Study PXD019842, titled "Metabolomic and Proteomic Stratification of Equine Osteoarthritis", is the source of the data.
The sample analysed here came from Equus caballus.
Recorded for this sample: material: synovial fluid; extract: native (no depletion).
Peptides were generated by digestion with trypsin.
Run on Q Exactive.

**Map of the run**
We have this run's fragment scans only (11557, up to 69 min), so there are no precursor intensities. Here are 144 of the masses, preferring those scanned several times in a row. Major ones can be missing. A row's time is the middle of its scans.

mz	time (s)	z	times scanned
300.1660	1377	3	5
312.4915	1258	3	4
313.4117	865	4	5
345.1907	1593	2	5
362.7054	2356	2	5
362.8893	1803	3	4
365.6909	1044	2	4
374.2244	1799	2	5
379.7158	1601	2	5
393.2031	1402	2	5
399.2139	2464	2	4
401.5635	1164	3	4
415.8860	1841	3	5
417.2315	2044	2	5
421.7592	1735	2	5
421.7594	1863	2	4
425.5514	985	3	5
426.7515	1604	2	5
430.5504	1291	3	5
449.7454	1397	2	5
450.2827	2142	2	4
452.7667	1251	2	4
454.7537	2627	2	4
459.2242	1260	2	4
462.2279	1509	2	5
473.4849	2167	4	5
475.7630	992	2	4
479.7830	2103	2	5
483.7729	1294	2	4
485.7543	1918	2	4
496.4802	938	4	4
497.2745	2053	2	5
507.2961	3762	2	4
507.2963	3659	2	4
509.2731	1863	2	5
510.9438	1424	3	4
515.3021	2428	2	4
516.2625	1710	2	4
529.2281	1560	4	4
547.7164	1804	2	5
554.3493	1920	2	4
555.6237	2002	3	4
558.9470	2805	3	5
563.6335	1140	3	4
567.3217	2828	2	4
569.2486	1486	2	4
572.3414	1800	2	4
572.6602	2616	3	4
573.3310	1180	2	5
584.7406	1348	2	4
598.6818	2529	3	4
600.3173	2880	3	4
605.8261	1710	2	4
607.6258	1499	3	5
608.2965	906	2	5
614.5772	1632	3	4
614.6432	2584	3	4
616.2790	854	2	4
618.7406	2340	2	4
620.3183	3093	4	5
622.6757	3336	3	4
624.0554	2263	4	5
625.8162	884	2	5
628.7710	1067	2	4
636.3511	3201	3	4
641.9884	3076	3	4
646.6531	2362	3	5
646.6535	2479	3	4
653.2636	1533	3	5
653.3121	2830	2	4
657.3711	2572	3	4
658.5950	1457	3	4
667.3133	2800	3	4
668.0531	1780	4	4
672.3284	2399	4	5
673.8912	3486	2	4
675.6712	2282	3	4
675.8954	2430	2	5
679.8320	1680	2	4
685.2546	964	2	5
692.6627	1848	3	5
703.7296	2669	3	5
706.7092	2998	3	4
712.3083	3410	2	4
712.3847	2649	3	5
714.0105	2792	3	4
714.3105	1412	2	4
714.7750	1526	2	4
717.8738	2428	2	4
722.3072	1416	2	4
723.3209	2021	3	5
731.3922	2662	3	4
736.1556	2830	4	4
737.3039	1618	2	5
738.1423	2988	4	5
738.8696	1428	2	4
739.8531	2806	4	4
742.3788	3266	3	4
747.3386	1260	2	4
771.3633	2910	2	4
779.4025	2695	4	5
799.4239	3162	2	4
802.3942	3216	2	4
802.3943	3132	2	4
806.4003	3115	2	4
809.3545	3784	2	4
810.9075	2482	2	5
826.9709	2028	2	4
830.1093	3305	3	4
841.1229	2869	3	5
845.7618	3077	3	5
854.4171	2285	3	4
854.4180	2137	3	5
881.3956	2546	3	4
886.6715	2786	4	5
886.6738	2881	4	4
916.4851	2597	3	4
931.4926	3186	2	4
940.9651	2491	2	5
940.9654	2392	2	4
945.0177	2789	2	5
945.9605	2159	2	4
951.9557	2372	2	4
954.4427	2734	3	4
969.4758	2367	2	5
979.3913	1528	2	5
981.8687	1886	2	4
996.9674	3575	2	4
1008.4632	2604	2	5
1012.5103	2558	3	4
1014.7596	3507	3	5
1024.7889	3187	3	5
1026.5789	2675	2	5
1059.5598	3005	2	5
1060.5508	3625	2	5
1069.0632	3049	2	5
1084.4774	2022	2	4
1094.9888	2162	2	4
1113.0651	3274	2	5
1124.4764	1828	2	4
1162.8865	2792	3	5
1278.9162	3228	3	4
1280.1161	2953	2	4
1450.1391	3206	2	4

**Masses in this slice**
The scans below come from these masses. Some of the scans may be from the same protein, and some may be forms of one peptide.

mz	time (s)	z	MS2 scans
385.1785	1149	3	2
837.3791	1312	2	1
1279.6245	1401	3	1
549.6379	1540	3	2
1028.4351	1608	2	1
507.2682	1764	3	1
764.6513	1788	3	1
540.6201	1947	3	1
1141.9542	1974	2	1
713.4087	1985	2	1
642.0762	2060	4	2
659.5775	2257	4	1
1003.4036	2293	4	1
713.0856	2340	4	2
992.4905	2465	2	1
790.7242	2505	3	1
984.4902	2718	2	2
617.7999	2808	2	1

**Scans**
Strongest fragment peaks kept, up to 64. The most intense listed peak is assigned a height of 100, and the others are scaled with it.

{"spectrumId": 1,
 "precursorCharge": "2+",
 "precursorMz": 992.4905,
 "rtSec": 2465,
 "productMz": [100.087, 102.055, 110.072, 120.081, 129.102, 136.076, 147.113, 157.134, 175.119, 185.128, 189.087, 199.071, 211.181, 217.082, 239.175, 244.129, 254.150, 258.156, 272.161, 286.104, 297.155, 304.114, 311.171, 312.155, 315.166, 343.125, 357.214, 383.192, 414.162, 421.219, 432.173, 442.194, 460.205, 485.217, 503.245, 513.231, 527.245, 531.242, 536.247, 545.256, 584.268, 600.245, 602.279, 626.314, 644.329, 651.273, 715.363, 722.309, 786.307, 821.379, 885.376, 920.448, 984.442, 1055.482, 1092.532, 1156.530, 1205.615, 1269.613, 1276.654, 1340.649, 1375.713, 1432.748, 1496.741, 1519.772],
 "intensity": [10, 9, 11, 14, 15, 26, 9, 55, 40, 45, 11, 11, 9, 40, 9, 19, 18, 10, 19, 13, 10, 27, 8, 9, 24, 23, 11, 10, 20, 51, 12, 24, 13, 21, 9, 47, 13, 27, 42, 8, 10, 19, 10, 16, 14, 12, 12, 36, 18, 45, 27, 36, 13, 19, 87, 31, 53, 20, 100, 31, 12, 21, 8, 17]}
Proposed sequence: AISESGVALTAVVADDYM[+15.9949]R [99%]
Protein: Carboxylic ester hydrolase (LOC100050685, A0A9L0SFT5)
Assigned peaks:
* 102.055 = immonium E
* 136.076 = immonium Y
* 157.134 = a2
* 175.119 = y1
* 185.128 = b2
* 244.129 = int. SGV
* 254.150 = b3-H2O
* 258.156 = y2-CH4SO
* 272.161 = b3
* 286.104 = int. SES-H2O
* 304.114 = int. SES
* 315.166 = int. SGVA
* 357.214 = int. ALTA
* 383.192 = b4-H2O
* 421.219 = y3-CH4SO
* 485.217 = y3
* 527.245 = b6-H2O
* 536.247 = y4-CH4SO
* 545.256 = b6
* 600.245 = y4
* 626.314 = b7-H2O
* 644.329 = b7
* 651.273 = y5-CH4SO
* 715.363 = b8
* 722.309 = y6-CH4SO
* 786.307 = y6
* 821.379 = y7-CH4SO
* 885.376 = y7
* 920.448 = y8-CH4SO
* 984.442 = y8
* 1055.482 = y9
* 1092.532 = y10-CH4SO
* 1156.530 = y10
* 1205.615 = y11-CH4SO
* 1269.613 = y11
* 1276.654 = y12-CH4SO
* 1340.649 = y12
* 1375.713 = y13-CH4SO
* 1432.748 = y14-CH4SO
* 1496.741 = y14
* 1519.772 = y15-CH4SO

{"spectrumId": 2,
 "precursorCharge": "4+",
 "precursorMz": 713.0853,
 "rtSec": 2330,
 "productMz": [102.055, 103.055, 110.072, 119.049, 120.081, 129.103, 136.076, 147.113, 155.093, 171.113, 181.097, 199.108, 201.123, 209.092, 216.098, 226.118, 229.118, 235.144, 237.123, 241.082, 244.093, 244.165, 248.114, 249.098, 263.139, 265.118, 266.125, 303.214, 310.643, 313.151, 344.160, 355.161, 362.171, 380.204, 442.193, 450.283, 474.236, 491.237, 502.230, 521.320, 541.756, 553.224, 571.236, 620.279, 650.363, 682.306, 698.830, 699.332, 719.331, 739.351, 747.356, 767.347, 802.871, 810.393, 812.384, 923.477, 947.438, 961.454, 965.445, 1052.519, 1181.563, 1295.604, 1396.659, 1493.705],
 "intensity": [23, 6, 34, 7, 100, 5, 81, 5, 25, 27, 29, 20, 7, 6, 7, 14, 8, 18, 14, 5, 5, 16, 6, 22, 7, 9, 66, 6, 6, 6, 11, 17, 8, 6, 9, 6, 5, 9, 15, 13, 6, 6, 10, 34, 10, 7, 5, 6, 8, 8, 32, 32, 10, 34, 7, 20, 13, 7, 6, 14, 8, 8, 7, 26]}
Proposed sequence: HQPQEFPTYVEPTNEEIC[+57.0215]EAFRK [99%]
Protein: Vitamin D-binding protein (GC, F6T0P6)
Assigned peaks:
* 102.055 = immonium E
* 110.072 = immonium H
* 120.081 = immonium F
* 129.103 = y1-H2O
* 136.076 = immonium Y
* 147.113 = y1
* 171.113 = int. PT-CO
* 181.097 = int. PT-H2O
* 199.108 = int. PT
* 201.123 = int. VE-CO
* 216.098 = int. TN
* 226.118 = int. QP
* 229.118 = int. VE
* 235.144 = int. YV-CO
* 237.123 = int. TY-CO
* 244.093 = int. NE
* 248.114 = b2-H2O
* 249.098 = b2-NH3
* 263.139 = int. YV
* 265.118 = int. TY
* 266.125 = b2
* 303.214 = y2
* 310.643 = b5++
* 313.151 = int. PTN
* 344.160 = int. PTY-H2O
* 355.161 = int. PQE
* 362.171 = int. PTY
* 442.193 = int. EPTN
* 450.283 = y3
* 491.237 = b4
* 502.230 = int. PQEF
* 521.320 = y4
* 571.236 = int. PTNEE
* 620.279 = b5
* 650.363 = y5
* 698.830 = y11++
* 699.332 = y11++ isotope
* 739.351 = a6
* 747.356 = y12++
* 767.347 = b6
* 802.871 = y13-H2O++
* 810.393 = y6
* 923.477 = y7
* 947.438 = b8-H2O
* 965.445 = b8
* 1052.519 = y8
* 1181.563 = y9
* 1295.604 = y10
* 1396.659 = y11
* 1493.705 = y12

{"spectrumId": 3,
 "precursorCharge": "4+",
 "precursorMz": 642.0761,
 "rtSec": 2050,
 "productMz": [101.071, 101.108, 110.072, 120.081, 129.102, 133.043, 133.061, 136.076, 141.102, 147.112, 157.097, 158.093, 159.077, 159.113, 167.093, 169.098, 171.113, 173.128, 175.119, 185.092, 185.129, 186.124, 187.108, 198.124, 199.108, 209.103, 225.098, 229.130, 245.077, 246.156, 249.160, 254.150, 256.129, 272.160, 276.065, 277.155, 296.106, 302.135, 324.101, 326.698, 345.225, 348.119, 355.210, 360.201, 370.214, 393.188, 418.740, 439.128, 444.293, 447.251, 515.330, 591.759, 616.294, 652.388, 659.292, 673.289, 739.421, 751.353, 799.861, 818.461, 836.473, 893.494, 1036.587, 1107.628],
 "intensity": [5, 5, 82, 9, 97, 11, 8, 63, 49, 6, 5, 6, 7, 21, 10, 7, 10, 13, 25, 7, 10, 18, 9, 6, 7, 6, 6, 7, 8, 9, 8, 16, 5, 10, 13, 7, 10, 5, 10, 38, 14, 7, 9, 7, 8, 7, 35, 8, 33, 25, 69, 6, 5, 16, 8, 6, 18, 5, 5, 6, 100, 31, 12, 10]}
Proposed sequence: [+57.0215]-KSVDEYKDC[+57.0215]YLASIPSHAVVAR [40%] / KSVDE[+57.0215]YKDC[+57.0215]YLASIPSHAVVAR [15%] / KSVD[+57.0215]EYKDC[+57.0215]YLASIPSHAVVAR [10%] / K[+57.0215]SVDEYKDC[+57.0215]YLASIPSHAVVAR [5%]
Positional isomers that this scan does not fully resolve.
Protein: Serotransferrin (TF, P27425), if the peptide is right
Assigned peaks for the first candidate:
* 101.108 = immonium K
* 110.072 = immonium H
* 133.043 = immonium C(cam)
* 136.076 = immonium Y
* 157.097 = int. PS-CO
* 158.093 = y1-NH3
* 159.077 = int. AS
* 159.113 = int. SV-CO
* 169.098 = int. SV-H2O
* 171.113 = int. AV
* 175.119 = y1
* 185.092 = int. PS
* 185.129 = int. LA
* 186.124 = b1
* 187.108 = int. SV
* 209.103 = int. HA
* 225.098 = int. SH
* 229.130 = y2-NH3
* 245.077 = int. DE
* 246.156 = y2
* 249.160 = int. YL-CO
* 254.150 = int. LAS-H2O
* 256.129 = b2-NH3
* 272.160 = int. LAS
* 276.065 = int. DC[+57.0215]
* 277.155 = int. YL
* 296.106 = int. C[+57.0215]Y-CO
* 302.135 = int. SVD
* 324.101 = int. C[+57.0215]Y
* 326.698 = y6++
* 345.225 = y3
* 370.214 = y7++
* 393.188 = int. PSHA
* 418.740 = y8++
* 439.128 = int. DC[+57.0215]Y
* 444.293 = y4
* 515.330 = y5
* 591.759 = b9++
* 616.294 = b5
* 652.388 = y6
* 673.289 = b10++
* 739.421 = y7
* 799.861 = b13-H2O++
* 818.461 = y8-H2O
* 836.473 = y8
* 1036.587 = y10
* 1107.628 = y11

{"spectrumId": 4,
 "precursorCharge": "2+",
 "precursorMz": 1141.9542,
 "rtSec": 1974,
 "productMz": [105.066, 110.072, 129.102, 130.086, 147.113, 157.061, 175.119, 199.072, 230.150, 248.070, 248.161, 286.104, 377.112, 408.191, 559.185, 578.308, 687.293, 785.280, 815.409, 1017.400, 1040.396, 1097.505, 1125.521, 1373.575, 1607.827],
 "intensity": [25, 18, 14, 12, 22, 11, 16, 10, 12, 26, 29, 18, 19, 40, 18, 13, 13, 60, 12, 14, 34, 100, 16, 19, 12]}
Proposed sequence: SC[+57.0215]ESDSPFPVHPGTPEC[+47.9847]C[+57.0215]TK [40%]
Protein: Vitamin D-binding protein (GC, F6T0P6), if the peptide is right
Assigned peaks:
* 110.072 = immonium H
* 129.102 = y1-H2O
* 130.086 = y1-NH3
* 147.113 = y1
* 230.150 = y2-H2O
* 248.070 = b2
* 248.161 = y2
* 377.112 = b3
* 408.191 = y3
* 559.185 = y4
* 578.308 = int. PFPVH
* 687.293 = y12++
* 785.280 = y6
* 1040.396 = y9
* 1373.575 = y12

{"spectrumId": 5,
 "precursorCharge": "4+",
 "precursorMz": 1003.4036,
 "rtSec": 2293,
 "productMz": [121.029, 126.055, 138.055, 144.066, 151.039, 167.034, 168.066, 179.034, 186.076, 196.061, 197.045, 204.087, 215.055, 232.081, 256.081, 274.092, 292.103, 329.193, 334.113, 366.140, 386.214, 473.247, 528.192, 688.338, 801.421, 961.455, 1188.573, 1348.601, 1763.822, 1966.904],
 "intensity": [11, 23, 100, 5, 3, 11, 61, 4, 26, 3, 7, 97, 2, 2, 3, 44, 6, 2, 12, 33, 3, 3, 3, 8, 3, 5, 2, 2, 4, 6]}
Proposed sequence: unknown

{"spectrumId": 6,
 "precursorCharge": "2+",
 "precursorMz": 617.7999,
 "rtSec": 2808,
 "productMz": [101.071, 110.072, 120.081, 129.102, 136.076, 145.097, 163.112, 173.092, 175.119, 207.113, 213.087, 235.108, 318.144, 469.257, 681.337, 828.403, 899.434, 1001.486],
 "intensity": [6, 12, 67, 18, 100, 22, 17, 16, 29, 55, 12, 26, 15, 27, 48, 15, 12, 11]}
Proposed sequence: AYTAFPDFFR [99%]
Protein: Maltase-glucoamylase (MGAM, A0A3Q2LDB5)
Assigned peaks:
* 120.081 = immonium F
* 136.076 = immonium Y
* 145.097 = int. TA-CO
* 173.092 = int. TA
* 175.119 = y1
* 207.113 = a2
* 213.087 = int. PD
* 235.108 = b2
* 318.144 = b3-H2O
* 469.257 = y3
* 681.337 = y5
* 828.403 = y6
* 899.434 = y7

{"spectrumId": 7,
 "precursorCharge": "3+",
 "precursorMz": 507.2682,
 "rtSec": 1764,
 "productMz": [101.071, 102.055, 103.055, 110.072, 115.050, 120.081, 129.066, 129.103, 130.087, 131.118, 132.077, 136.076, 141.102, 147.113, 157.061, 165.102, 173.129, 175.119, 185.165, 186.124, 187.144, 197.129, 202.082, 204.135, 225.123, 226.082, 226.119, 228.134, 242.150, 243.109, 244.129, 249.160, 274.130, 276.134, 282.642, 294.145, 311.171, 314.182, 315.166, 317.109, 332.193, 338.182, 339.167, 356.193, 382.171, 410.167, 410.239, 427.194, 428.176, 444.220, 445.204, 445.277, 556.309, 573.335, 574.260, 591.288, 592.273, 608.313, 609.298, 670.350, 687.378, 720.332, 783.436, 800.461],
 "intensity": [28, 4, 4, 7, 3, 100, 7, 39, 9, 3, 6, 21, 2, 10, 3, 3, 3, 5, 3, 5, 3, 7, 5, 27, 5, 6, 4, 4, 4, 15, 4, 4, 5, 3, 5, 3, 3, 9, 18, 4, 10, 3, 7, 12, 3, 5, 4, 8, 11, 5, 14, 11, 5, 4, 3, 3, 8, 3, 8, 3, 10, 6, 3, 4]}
Proposed sequence: KN[+0.9840]SNFQLNQLQGK [70%] / KNSN[+0.9840]FQLNQLQGK [25%]
Positional isomers that this scan does not fully resolve.
Protein: Serotransferrin (TF, P27425)
Assigned peaks for the first candidate:
* 101.071 = immonium Q
* 120.081 = immonium F
* 129.103 = y1-H2O
* 130.087 = y1-NH3
* 147.113 = y1
* 186.124 = y2-H2O
* 202.082 = int. SN
* 204.135 = y2
* 226.119 = b2-H2O
* 228.134 = int. LN
* 242.150 = int. QL
* 243.109 = int. NQ
* 244.129 = b2
* 276.134 = int. FQ
* 314.182 = y3-H2O
* 315.166 = y3-NH3
* 317.109 = int. N[+0.9840]SN
* 332.193 = y3
* 356.193 = int. QLN
* 427.194 = b4-H2O
* 428.176 = b4-NH3
* 445.204 = b4
* 445.277 = y4
* 556.309 = y5-NH3
* 573.335 = y5
* 574.260 = b5-H2O
* 592.273 = b5
* 670.350 = y6-NH3
* 687.378 = y6
* 720.332 = b6
* 783.436 = y7-NH3
* 800.461 = y7

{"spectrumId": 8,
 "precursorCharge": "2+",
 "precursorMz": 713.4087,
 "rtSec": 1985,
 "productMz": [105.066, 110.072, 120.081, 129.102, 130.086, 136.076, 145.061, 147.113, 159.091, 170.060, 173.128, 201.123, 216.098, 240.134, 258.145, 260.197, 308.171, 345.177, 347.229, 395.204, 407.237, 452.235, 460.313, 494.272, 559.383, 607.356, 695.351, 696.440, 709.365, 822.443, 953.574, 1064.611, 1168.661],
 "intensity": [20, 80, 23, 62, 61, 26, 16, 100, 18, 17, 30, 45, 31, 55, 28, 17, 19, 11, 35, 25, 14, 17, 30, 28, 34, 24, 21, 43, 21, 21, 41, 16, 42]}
Proposed sequence: GSISQSGIHVLSIK [99%]
Protein: Pregnancy zone protein (LOC100061763, F6REX3)
Assigned peaks:
* 110.072 = immonium H
* 129.102 = y1-H2O
* 130.086 = y1-NH3
* 145.061 = b2
* 147.113 = y1
* 173.128 = int. SI-CO
* 201.123 = int. SI
* 216.098 = int. SQ
* 240.134 = b3-H2O
* 258.145 = b3
* 260.197 = y2
* 308.171 = int. GIH
* 345.177 = b4
* 347.229 = y3
* 395.204 = int. SGIH
* 407.237 = int. GIHV
* 460.313 = y4
* 559.383 = y5
* 696.440 = y6
* 953.574 = y9
* 1064.611 = y10-NH3
* 1168.661 = y11

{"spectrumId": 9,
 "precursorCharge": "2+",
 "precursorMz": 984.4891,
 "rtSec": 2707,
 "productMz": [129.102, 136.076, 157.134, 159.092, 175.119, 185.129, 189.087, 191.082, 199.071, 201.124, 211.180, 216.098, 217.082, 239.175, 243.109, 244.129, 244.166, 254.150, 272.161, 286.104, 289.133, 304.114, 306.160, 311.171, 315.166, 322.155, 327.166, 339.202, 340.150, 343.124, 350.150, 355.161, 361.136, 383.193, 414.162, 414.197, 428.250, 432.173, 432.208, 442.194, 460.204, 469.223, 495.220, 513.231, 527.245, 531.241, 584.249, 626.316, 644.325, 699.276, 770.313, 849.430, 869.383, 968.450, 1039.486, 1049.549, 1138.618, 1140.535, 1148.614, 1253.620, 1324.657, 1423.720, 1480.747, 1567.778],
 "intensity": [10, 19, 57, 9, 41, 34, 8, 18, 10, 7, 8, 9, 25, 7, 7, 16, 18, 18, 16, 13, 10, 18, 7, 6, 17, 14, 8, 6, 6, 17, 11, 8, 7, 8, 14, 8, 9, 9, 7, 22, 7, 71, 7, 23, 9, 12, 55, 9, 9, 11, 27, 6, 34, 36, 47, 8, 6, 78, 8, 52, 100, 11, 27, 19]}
Against scan 1, the neutral mass is about 16.00 Da lighter. Recurring here: that scan's b2, b3, b7 and y1. Shifted by that mass: scan 1's y3 to 469.223, y4 to 584.249, y6 to 770.313, y7 to 869.383, y8 to 968.450.
Proposed sequence: AISESGVALTAVVADDYMR [99%]
Protein: Carboxylic ester hydrolase (LOC100050685, A0A9L0SFT5)
Assigned peaks:
* 136.076 = immonium Y
* 157.134 = a2
* 175.119 = y1
* 185.129 = b2
* 189.087 = int. SE-CO
* 199.071 = int. SE-H2O
* 201.124 = int. IS
* 217.082 = int. SE
* 244.129 = int. SGV
* 244.166 = a3
* 254.150 = b3-H2O
* 272.161 = b3
* 286.104 = int. SES-H2O
* 289.133 = y2-NH3
* 304.114 = int. SES
* 306.160 = y2
* 315.166 = int. SGVA
* 361.136 = int. SESG
* 383.193 = b4-H2O
* 469.223 = y3
* 527.245 = b6-H2O
* 584.249 = y4
* 626.316 = b7-H2O
* 644.325 = b7
* 699.276 = y5
* 770.313 = y6
* 869.383 = y7
* 968.450 = y8
* 1039.486 = y9
* 1140.535 = y10
* 1253.620 = y11
* 1324.657 = y12
* 1423.720 = y13
* 1480.747 = y14
* 1567.778 = y15

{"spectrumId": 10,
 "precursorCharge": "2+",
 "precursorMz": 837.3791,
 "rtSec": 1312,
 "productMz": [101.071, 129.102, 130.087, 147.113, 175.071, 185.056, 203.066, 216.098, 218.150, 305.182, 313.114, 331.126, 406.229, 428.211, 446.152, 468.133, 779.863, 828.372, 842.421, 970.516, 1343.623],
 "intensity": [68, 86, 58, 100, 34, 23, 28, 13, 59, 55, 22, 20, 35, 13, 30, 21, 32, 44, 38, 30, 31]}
Proposed sequence: DSQDEEKTEALTSAK with a sodium ion in place of a proton (+21.982 Da) (unlocalised) [90%]
Protein: Gelsolin (GSN, Q28372)
Assigned peaks:
* 101.071 = immonium Q
* 129.102 = y1-H2O
* 130.087 = y1-NH3
* 147.113 = y1
* 175.071 = a2
* 185.056 = b2-H2O
* 203.066 = b2
* 216.098 = int. SQ
* 218.150 = y2
* 305.182 = y3
* 313.114 = b3-H2O
* 331.126 = b3
* 406.229 = y4
* 446.152 = b4
* 779.863 = y14++
* 828.372 = precursor-H2O++
* 842.421 = y8
* 970.516 = y9
* 1343.623 = y12

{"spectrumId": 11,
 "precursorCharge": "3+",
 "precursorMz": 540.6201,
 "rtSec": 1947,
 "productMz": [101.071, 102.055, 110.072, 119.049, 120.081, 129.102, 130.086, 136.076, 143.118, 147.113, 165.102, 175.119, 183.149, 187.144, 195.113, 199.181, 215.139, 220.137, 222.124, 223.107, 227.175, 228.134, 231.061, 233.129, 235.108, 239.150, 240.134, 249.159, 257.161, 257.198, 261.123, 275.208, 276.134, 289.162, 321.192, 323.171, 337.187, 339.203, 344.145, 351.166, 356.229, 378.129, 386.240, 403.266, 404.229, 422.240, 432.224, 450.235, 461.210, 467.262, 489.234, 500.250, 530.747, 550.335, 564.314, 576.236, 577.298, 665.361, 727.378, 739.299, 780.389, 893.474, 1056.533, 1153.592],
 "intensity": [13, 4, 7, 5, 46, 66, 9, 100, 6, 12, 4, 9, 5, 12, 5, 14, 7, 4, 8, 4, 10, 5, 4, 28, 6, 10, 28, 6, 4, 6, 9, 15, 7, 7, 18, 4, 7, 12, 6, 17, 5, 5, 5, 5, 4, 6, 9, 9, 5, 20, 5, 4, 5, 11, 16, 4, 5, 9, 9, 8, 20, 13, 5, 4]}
Proposed sequence: [-17.0265]-QKVQPYLDDFQKK [99%]
Protein: Apolipoprotein A-I (APOA1, A0A9L0RR06)
Assigned peaks:
* 101.071 = immonium Q
* 120.081 = immonium F
* 129.102 = y1-H2O
* 130.086 = y1-NH3
* 136.076 = immonium Y
* 147.113 = y1
* 222.124 = b2-H2O
* 223.107 = b2-NH3
* 228.134 = int. VQ
* 231.061 = int. DD
* 233.129 = int. PY-CO
* 240.134 = b2
* 257.161 = int. QK
* 257.198 = y2-H2O
* 261.123 = int. PY
* 275.208 = y2
* 276.134 = int. FQ
* 321.192 = b3-H2O
* 339.203 = b3
* 344.145 = int. LDD
* 356.229 = int. KVQ
* 378.129 = int. DDF
* 386.240 = y3-NH3
* 403.266 = y3
* 404.229 = int. FQK
* 450.235 = b4-NH3
* 467.262 = b4
* 489.234 = int. PYLD
* 550.335 = y4
* 564.314 = b5
* 577.298 = y9++
* 665.361 = y5
* 727.378 = b6
* 780.389 = y6
* 893.474 = y7
* 1056.533 = y8
* 1153.592 = y9

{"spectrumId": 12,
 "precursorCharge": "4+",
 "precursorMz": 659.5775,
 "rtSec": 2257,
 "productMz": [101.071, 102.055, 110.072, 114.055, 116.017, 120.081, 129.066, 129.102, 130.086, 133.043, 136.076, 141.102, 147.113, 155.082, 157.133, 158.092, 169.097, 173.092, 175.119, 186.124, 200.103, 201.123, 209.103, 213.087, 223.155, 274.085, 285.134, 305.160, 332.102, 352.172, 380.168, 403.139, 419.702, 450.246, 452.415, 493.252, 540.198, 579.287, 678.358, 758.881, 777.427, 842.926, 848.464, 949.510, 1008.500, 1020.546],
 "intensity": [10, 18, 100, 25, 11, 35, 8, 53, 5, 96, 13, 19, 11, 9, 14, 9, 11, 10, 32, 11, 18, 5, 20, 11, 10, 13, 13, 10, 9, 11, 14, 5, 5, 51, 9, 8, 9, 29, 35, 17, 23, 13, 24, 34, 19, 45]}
Proposed sequence: [+42.0106]-AC[+57.0215]GNAHIGKPAPDFHATAVVEGAFR [99%]
Protein: Peroxiredoxin-2 (PRDX2, F7BFT1)
Assigned peaks:
* 101.071 = int. GA-CO
* 102.055 = immonium E
* 110.072 = immonium H
* 114.055 = b1
* 120.081 = immonium F
* 129.066 = int. GA
* 133.043 = immonium C(cam)
* 141.102 = int. PA-CO
* 155.082 = int. AT-H2O
* 158.092 = y1-NH3
* 169.097 = int. PA
* 173.092 = int. AT
* 175.119 = y1
* 186.124 = int. GK
* 209.103 = int. AH
* 213.087 = int. PD
* 274.085 = b2
* 285.134 = int. FH
* 305.160 = y2-NH3
* 332.102 = int. C[+57.0215]GN
* 380.168 = int. GNAH
* 403.139 = int. C[+57.0215]GNA
* 450.246 = y4
* 579.287 = y5
* 678.358 = y6
* 758.881 = y14++
* 777.427 = y7
* 842.926 = y16++
* 848.464 = y8
* 949.510 = y9
* 1020.546 = y10

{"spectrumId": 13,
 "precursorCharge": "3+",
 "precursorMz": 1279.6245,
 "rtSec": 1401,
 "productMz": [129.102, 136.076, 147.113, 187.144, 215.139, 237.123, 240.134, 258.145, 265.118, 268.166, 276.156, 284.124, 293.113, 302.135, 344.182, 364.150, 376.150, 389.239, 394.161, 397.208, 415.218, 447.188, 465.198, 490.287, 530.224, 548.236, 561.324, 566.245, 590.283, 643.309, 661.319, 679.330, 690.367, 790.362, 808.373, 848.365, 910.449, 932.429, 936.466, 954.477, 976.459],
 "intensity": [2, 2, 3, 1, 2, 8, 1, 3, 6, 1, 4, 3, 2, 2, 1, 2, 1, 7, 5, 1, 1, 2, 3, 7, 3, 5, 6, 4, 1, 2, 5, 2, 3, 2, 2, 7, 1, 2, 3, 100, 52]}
Proposed sequence: TALVPEGGGSGASAQ[+0.9840]FIHRAGGTPEFLTC[+57.0215]TEGFGLGTGK [35%] / EKTEWLDSLTGNVQNSLPDEEKVHSGSEHGSLQGK via the M+1 peak [5%] / TALVPEGGGSGASAQFIHRAGGTPEFLTC[+57.0215]TEGFGLGTGK via the M+1 peak [5%]
Protein: Macrophage-capping protein (CAPG, A0A3Q2H7R9), if the peptide is right
Assigned peaks for the first candidate:
* 129.102 = y1-H2O
* 147.113 = y1
* 258.145 = y6-NH3++
* 268.166 = b3-H2O
* 910.449 = b19-H2O++

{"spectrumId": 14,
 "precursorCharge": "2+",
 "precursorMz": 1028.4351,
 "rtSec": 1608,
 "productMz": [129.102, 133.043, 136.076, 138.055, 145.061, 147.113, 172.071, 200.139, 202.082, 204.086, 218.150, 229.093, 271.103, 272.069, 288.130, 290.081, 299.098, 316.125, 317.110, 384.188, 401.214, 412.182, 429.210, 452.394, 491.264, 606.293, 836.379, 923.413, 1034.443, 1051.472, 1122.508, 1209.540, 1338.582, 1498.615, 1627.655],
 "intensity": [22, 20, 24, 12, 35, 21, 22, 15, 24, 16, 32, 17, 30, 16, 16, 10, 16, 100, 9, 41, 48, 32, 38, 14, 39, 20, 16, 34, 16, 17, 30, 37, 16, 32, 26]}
Proposed sequence: SGGNIEC[+57.0215]ESAQSTEDC[+57.0215]IAK [99%]
Protein: Serotransferrin (TF, P27425)
Assigned peaks:
* 129.102 = y1-H2O
* 133.043 = immonium C(cam)
* 145.061 = b2
* 147.113 = y1
* 172.071 = int. GN
* 200.139 = y2-H2O
* 202.082 = b3
* 218.150 = y2
* 229.093 = int. GGN
* 272.069 = int. EC[+57.0215]-H2O
* 288.130 = a4
* 290.081 = int. EC[+57.0215]
* 299.098 = b4-NH3
* 316.125 = b4
* 401.214 = a5
* 412.182 = b5-NH3
* 429.210 = b5
* 491.264 = y4
* 606.293 = y5
* 836.379 = y7
* 923.413 = y8
* 1034.443 = y9-NH3
* 1051.472 = y9
* 1122.508 = y10
* 1209.540 = y11
* 1338.582 = y12
* 1498.615 = y13
* 1627.655 = y14

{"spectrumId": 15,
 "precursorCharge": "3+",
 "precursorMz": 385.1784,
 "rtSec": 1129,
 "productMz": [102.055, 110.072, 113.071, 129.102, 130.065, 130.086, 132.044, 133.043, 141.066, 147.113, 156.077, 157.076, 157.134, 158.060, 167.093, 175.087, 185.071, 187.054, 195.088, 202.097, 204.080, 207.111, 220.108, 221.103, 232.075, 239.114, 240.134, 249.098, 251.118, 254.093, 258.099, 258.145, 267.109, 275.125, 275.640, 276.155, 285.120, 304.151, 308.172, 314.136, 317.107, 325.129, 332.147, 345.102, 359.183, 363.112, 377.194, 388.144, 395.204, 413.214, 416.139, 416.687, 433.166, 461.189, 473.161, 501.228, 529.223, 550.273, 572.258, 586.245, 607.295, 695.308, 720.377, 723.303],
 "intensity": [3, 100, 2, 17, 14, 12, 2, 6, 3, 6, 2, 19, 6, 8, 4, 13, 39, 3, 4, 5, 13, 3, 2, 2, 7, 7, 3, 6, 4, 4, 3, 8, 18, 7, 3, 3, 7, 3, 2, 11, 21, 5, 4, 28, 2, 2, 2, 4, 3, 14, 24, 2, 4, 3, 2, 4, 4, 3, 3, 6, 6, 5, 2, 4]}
Proposed sequence: W[+15.9949]C[+57.0215]AIGHHEK [90%]
Protein: Serotransferrin (TF, P27425)
Assigned peaks:
* 102.055 = immonium E
* 110.072 = immonium H
* 129.102 = y1-H2O
* 130.086 = y1-NH3
* 133.043 = immonium C(cam)
* 147.113 = y1
* 167.093 = int. GH-CO
* 175.087 = a1
* 195.088 = int. GH
* 204.080 = int. C[+57.0215]A-CO
* 207.111 = y3++
* 232.075 = int. C[+57.0215]A
* 239.114 = int. HE-CO
* 249.098 = int. HE-H2O
* 258.145 = y2-H2O
* 267.109 = int. HE
* 275.125 = int. HH
* 275.640 = y4++
* 276.155 = y2
* 304.151 = y5++
* 308.172 = int. IGH
* 332.147 = int. GHH
* 345.102 = b2-H2O
* 363.112 = b2
* 395.204 = y3-H2O
* 413.214 = y3
* 416.139 = b3-H2O
* 461.189 = int. GHHE
* 529.223 = b4-H2O
* 550.273 = y4
* 586.245 = b5-H2O
* 607.295 = y5
* 720.377 = y6
* 723.303 = b6-H2O

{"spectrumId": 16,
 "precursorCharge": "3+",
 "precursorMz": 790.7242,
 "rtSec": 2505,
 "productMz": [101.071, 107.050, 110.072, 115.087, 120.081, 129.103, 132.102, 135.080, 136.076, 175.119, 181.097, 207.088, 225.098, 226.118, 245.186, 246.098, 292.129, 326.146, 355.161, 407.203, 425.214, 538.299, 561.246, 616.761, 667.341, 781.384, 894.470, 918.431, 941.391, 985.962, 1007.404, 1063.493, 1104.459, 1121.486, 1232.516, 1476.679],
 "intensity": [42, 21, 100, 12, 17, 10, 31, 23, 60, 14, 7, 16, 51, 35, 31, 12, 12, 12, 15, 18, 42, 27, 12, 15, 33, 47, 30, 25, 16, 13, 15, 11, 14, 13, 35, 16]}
Proposed sequence: HSTVLENLPQEADRDEYQLL [90%]
Protein: Serotransferrin (TF, P27425)
Assigned peaks:
* 101.071 = immonium Q
* 110.072 = immonium H
* 132.102 = y1
* 136.076 = immonium Y
* 207.088 = b2-H2O
* 225.098 = b2
* 226.118 = int. PQ
* 245.186 = y2
* 292.129 = int. YQ
* 326.146 = b3
* 355.161 = int. PQE
* 407.203 = b4-H2O
* 425.214 = b4
* 538.299 = b5
* 667.341 = b6
* 781.384 = b7
* 894.470 = b8
* 1063.493 = b18++

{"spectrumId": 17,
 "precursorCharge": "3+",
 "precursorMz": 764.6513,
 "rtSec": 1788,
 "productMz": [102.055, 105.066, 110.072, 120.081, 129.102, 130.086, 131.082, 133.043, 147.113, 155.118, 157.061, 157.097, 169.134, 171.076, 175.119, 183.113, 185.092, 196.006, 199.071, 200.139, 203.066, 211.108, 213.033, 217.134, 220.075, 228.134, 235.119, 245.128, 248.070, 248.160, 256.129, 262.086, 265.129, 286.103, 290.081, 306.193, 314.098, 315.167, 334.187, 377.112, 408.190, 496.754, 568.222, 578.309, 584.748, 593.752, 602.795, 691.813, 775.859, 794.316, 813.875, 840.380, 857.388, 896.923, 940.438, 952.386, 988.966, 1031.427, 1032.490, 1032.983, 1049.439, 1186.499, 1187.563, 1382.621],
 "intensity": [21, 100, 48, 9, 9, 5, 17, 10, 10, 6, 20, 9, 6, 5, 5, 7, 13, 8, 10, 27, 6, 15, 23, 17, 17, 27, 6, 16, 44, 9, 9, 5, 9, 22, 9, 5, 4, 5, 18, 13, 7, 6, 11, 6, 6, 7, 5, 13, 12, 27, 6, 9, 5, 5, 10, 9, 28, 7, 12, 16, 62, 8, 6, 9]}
Proposed sequence: SC[+57.0215]ESDSPFPVHPGTPEC[+57.0215]C[+57.0215]TK [99%]
Protein: Vitamin D-binding protein (GC, F6T0P6)
Assigned peaks:
* 102.055 = immonium E
* 110.072 = immonium H
* 120.081 = immonium F
* 129.102 = y1-H2O
* 130.086 = y1-NH3
* 133.043 = immonium C(cam)
* 147.113 = y1
* 220.075 = a2
* 248.070 = b2
* 248.160 = y2
* 256.129 = int. PGT
* 334.187 = int. PVH
* 377.112 = b3
* 408.190 = y3
* 568.222 = y4
* 578.309 = int. PFPVH
* 584.748 = y10-H2O++
* 593.752 = y10++
* 691.813 = y12++
* 794.316 = y6
* 813.875 = y14++
* 857.388 = y15++
* 952.386 = y8
* 1031.427 = y9-H2O
* 1049.439 = y9
* 1186.499 = y10
* 1382.621 = y12

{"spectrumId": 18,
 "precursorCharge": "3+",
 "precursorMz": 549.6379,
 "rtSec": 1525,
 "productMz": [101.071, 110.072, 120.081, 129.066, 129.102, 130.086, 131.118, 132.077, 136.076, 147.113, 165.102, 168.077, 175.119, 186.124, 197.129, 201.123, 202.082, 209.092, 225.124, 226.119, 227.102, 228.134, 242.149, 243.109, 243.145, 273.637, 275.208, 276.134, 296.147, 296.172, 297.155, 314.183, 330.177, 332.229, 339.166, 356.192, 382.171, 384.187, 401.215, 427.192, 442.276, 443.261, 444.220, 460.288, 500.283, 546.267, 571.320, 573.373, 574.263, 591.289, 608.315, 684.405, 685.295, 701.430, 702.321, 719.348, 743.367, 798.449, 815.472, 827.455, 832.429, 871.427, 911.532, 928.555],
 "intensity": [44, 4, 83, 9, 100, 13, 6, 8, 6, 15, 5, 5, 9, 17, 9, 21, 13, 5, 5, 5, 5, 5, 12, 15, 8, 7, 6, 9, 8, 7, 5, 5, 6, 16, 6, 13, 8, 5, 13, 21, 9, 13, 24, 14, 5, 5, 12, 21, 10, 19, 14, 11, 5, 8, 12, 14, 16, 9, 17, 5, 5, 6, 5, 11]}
Proposed sequence: KNSNFQLNQLQGKK [99%]
Protein: Serotransferrin (TF, P27425)
Assigned peaks:
* 101.071 = immonium Q
* 120.081 = immonium F
* 129.102 = y1-H2O
* 130.086 = y1-NH3
* 147.113 = y1
* 186.124 = int. GK
* 202.082 = int. NS
* 226.119 = b2-NH3
* 228.134 = int. LN
* 242.149 = int. QL
* 243.109 = int. NQ
* 243.145 = b2
* 275.208 = y2
* 276.134 = int. FQ
* 296.147 = b5++
* 314.183 = int. QGK
* 330.177 = b3
* 332.229 = y3
* 356.192 = int. QLN
* 427.192 = b4-NH3
* 442.276 = y4-H2O
* 443.261 = y4-NH3
* 444.220 = b4
* 460.288 = y4
* 573.373 = y5
* 574.263 = b5-NH3
* 591.289 = b5
* 684.405 = y6-NH3
* 701.430 = y6
* 702.321 = b6-NH3
* 719.348 = b6
* 798.449 = y7-NH3
* 815.472 = y7
* 832.429 = b7
* 911.532 = y8-NH3
* 928.555 = y8

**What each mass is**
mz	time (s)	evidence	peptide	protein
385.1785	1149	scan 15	W[+15.9949]C[+57.0215]AIGHHEK	TF
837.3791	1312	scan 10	DSQDEEKTEALTSAK with a sodium ion in place of a proton (+21.982 Da) (unlocalised)	GSN
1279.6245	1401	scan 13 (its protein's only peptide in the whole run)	TALVPEGGGSGASAQ[+0.9840]FIHRAGGTPEFLTC[+57.0215]TEGFGLGTGK (only a guess)	CAPG, if the peptide is right (rests on one peptide)
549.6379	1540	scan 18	KNSNFQLNQLQGKK	TF
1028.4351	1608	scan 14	SGGNIEC[+57.0215]ESAQSTEDC[+57.0215]IAK	TF
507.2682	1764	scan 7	KN[+0.9840]SNFQLNQLQGK (site uncertain)	TF
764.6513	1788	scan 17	SC[+57.0215]ESDSPFPVHPGTPEC[+57.0215]C[+57.0215]TK	Vitamin D-binding protein (F6T0P6)
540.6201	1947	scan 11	[-17.0265]-QKVQPYLDDFQKK	APOA1
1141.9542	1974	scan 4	SC[+57.0215]ESDSPFPVHPGTPEC[+47.9847]C[+57.0215]TK (only a guess)	Vitamin D-binding protein (F6T0P6), if the peptide is right
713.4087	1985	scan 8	GSISQSGIHVLSIK	Pregnancy zone protein (F6REX3)
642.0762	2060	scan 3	[+57.0215]-KSVDEYKDC[+57.0215]YLASIPSHAVVAR (only a guess)	TF, if the peptide is right
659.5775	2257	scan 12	[+42.0106]-AC[+57.0215]GNAHIGKPAPDFHATAVVEGAFR	PRDX2
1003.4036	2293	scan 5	not assigned	-
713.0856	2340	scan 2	HQPQEFPTYVEPTNEEIC[+57.0215]EAFRK	Vitamin D-binding protein (F6T0P6)
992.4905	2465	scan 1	AISESGVALTAVVADDYM[+15.9949]R	Carboxylic ester hydrolase (A0A9L0SFT5)
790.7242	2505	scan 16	HSTVLENLPQEADRDEYQLL	TF
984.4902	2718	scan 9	AISESGVALTAVVADDYMR	Carboxylic ester hydrolase (A0A9L0SFT5)
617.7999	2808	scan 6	AYTAFPDFFR	MGAM

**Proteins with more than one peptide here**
- Scans 2 and 17: 2 peptides of Vitamin D-binding protein (GC, F6T0P6). These scans cover residues 109-128 and 142-164 of its 488 residues. Scan 4 may belong here too.
- Scans 7, 14, 15, 16 and 18: 5 peptides of Serotransferrin (TF, P27425). These scans cover residues 119-132, 228-247, 365-373 and 383-401 of its 706 residues. Scan 3 may belong here too.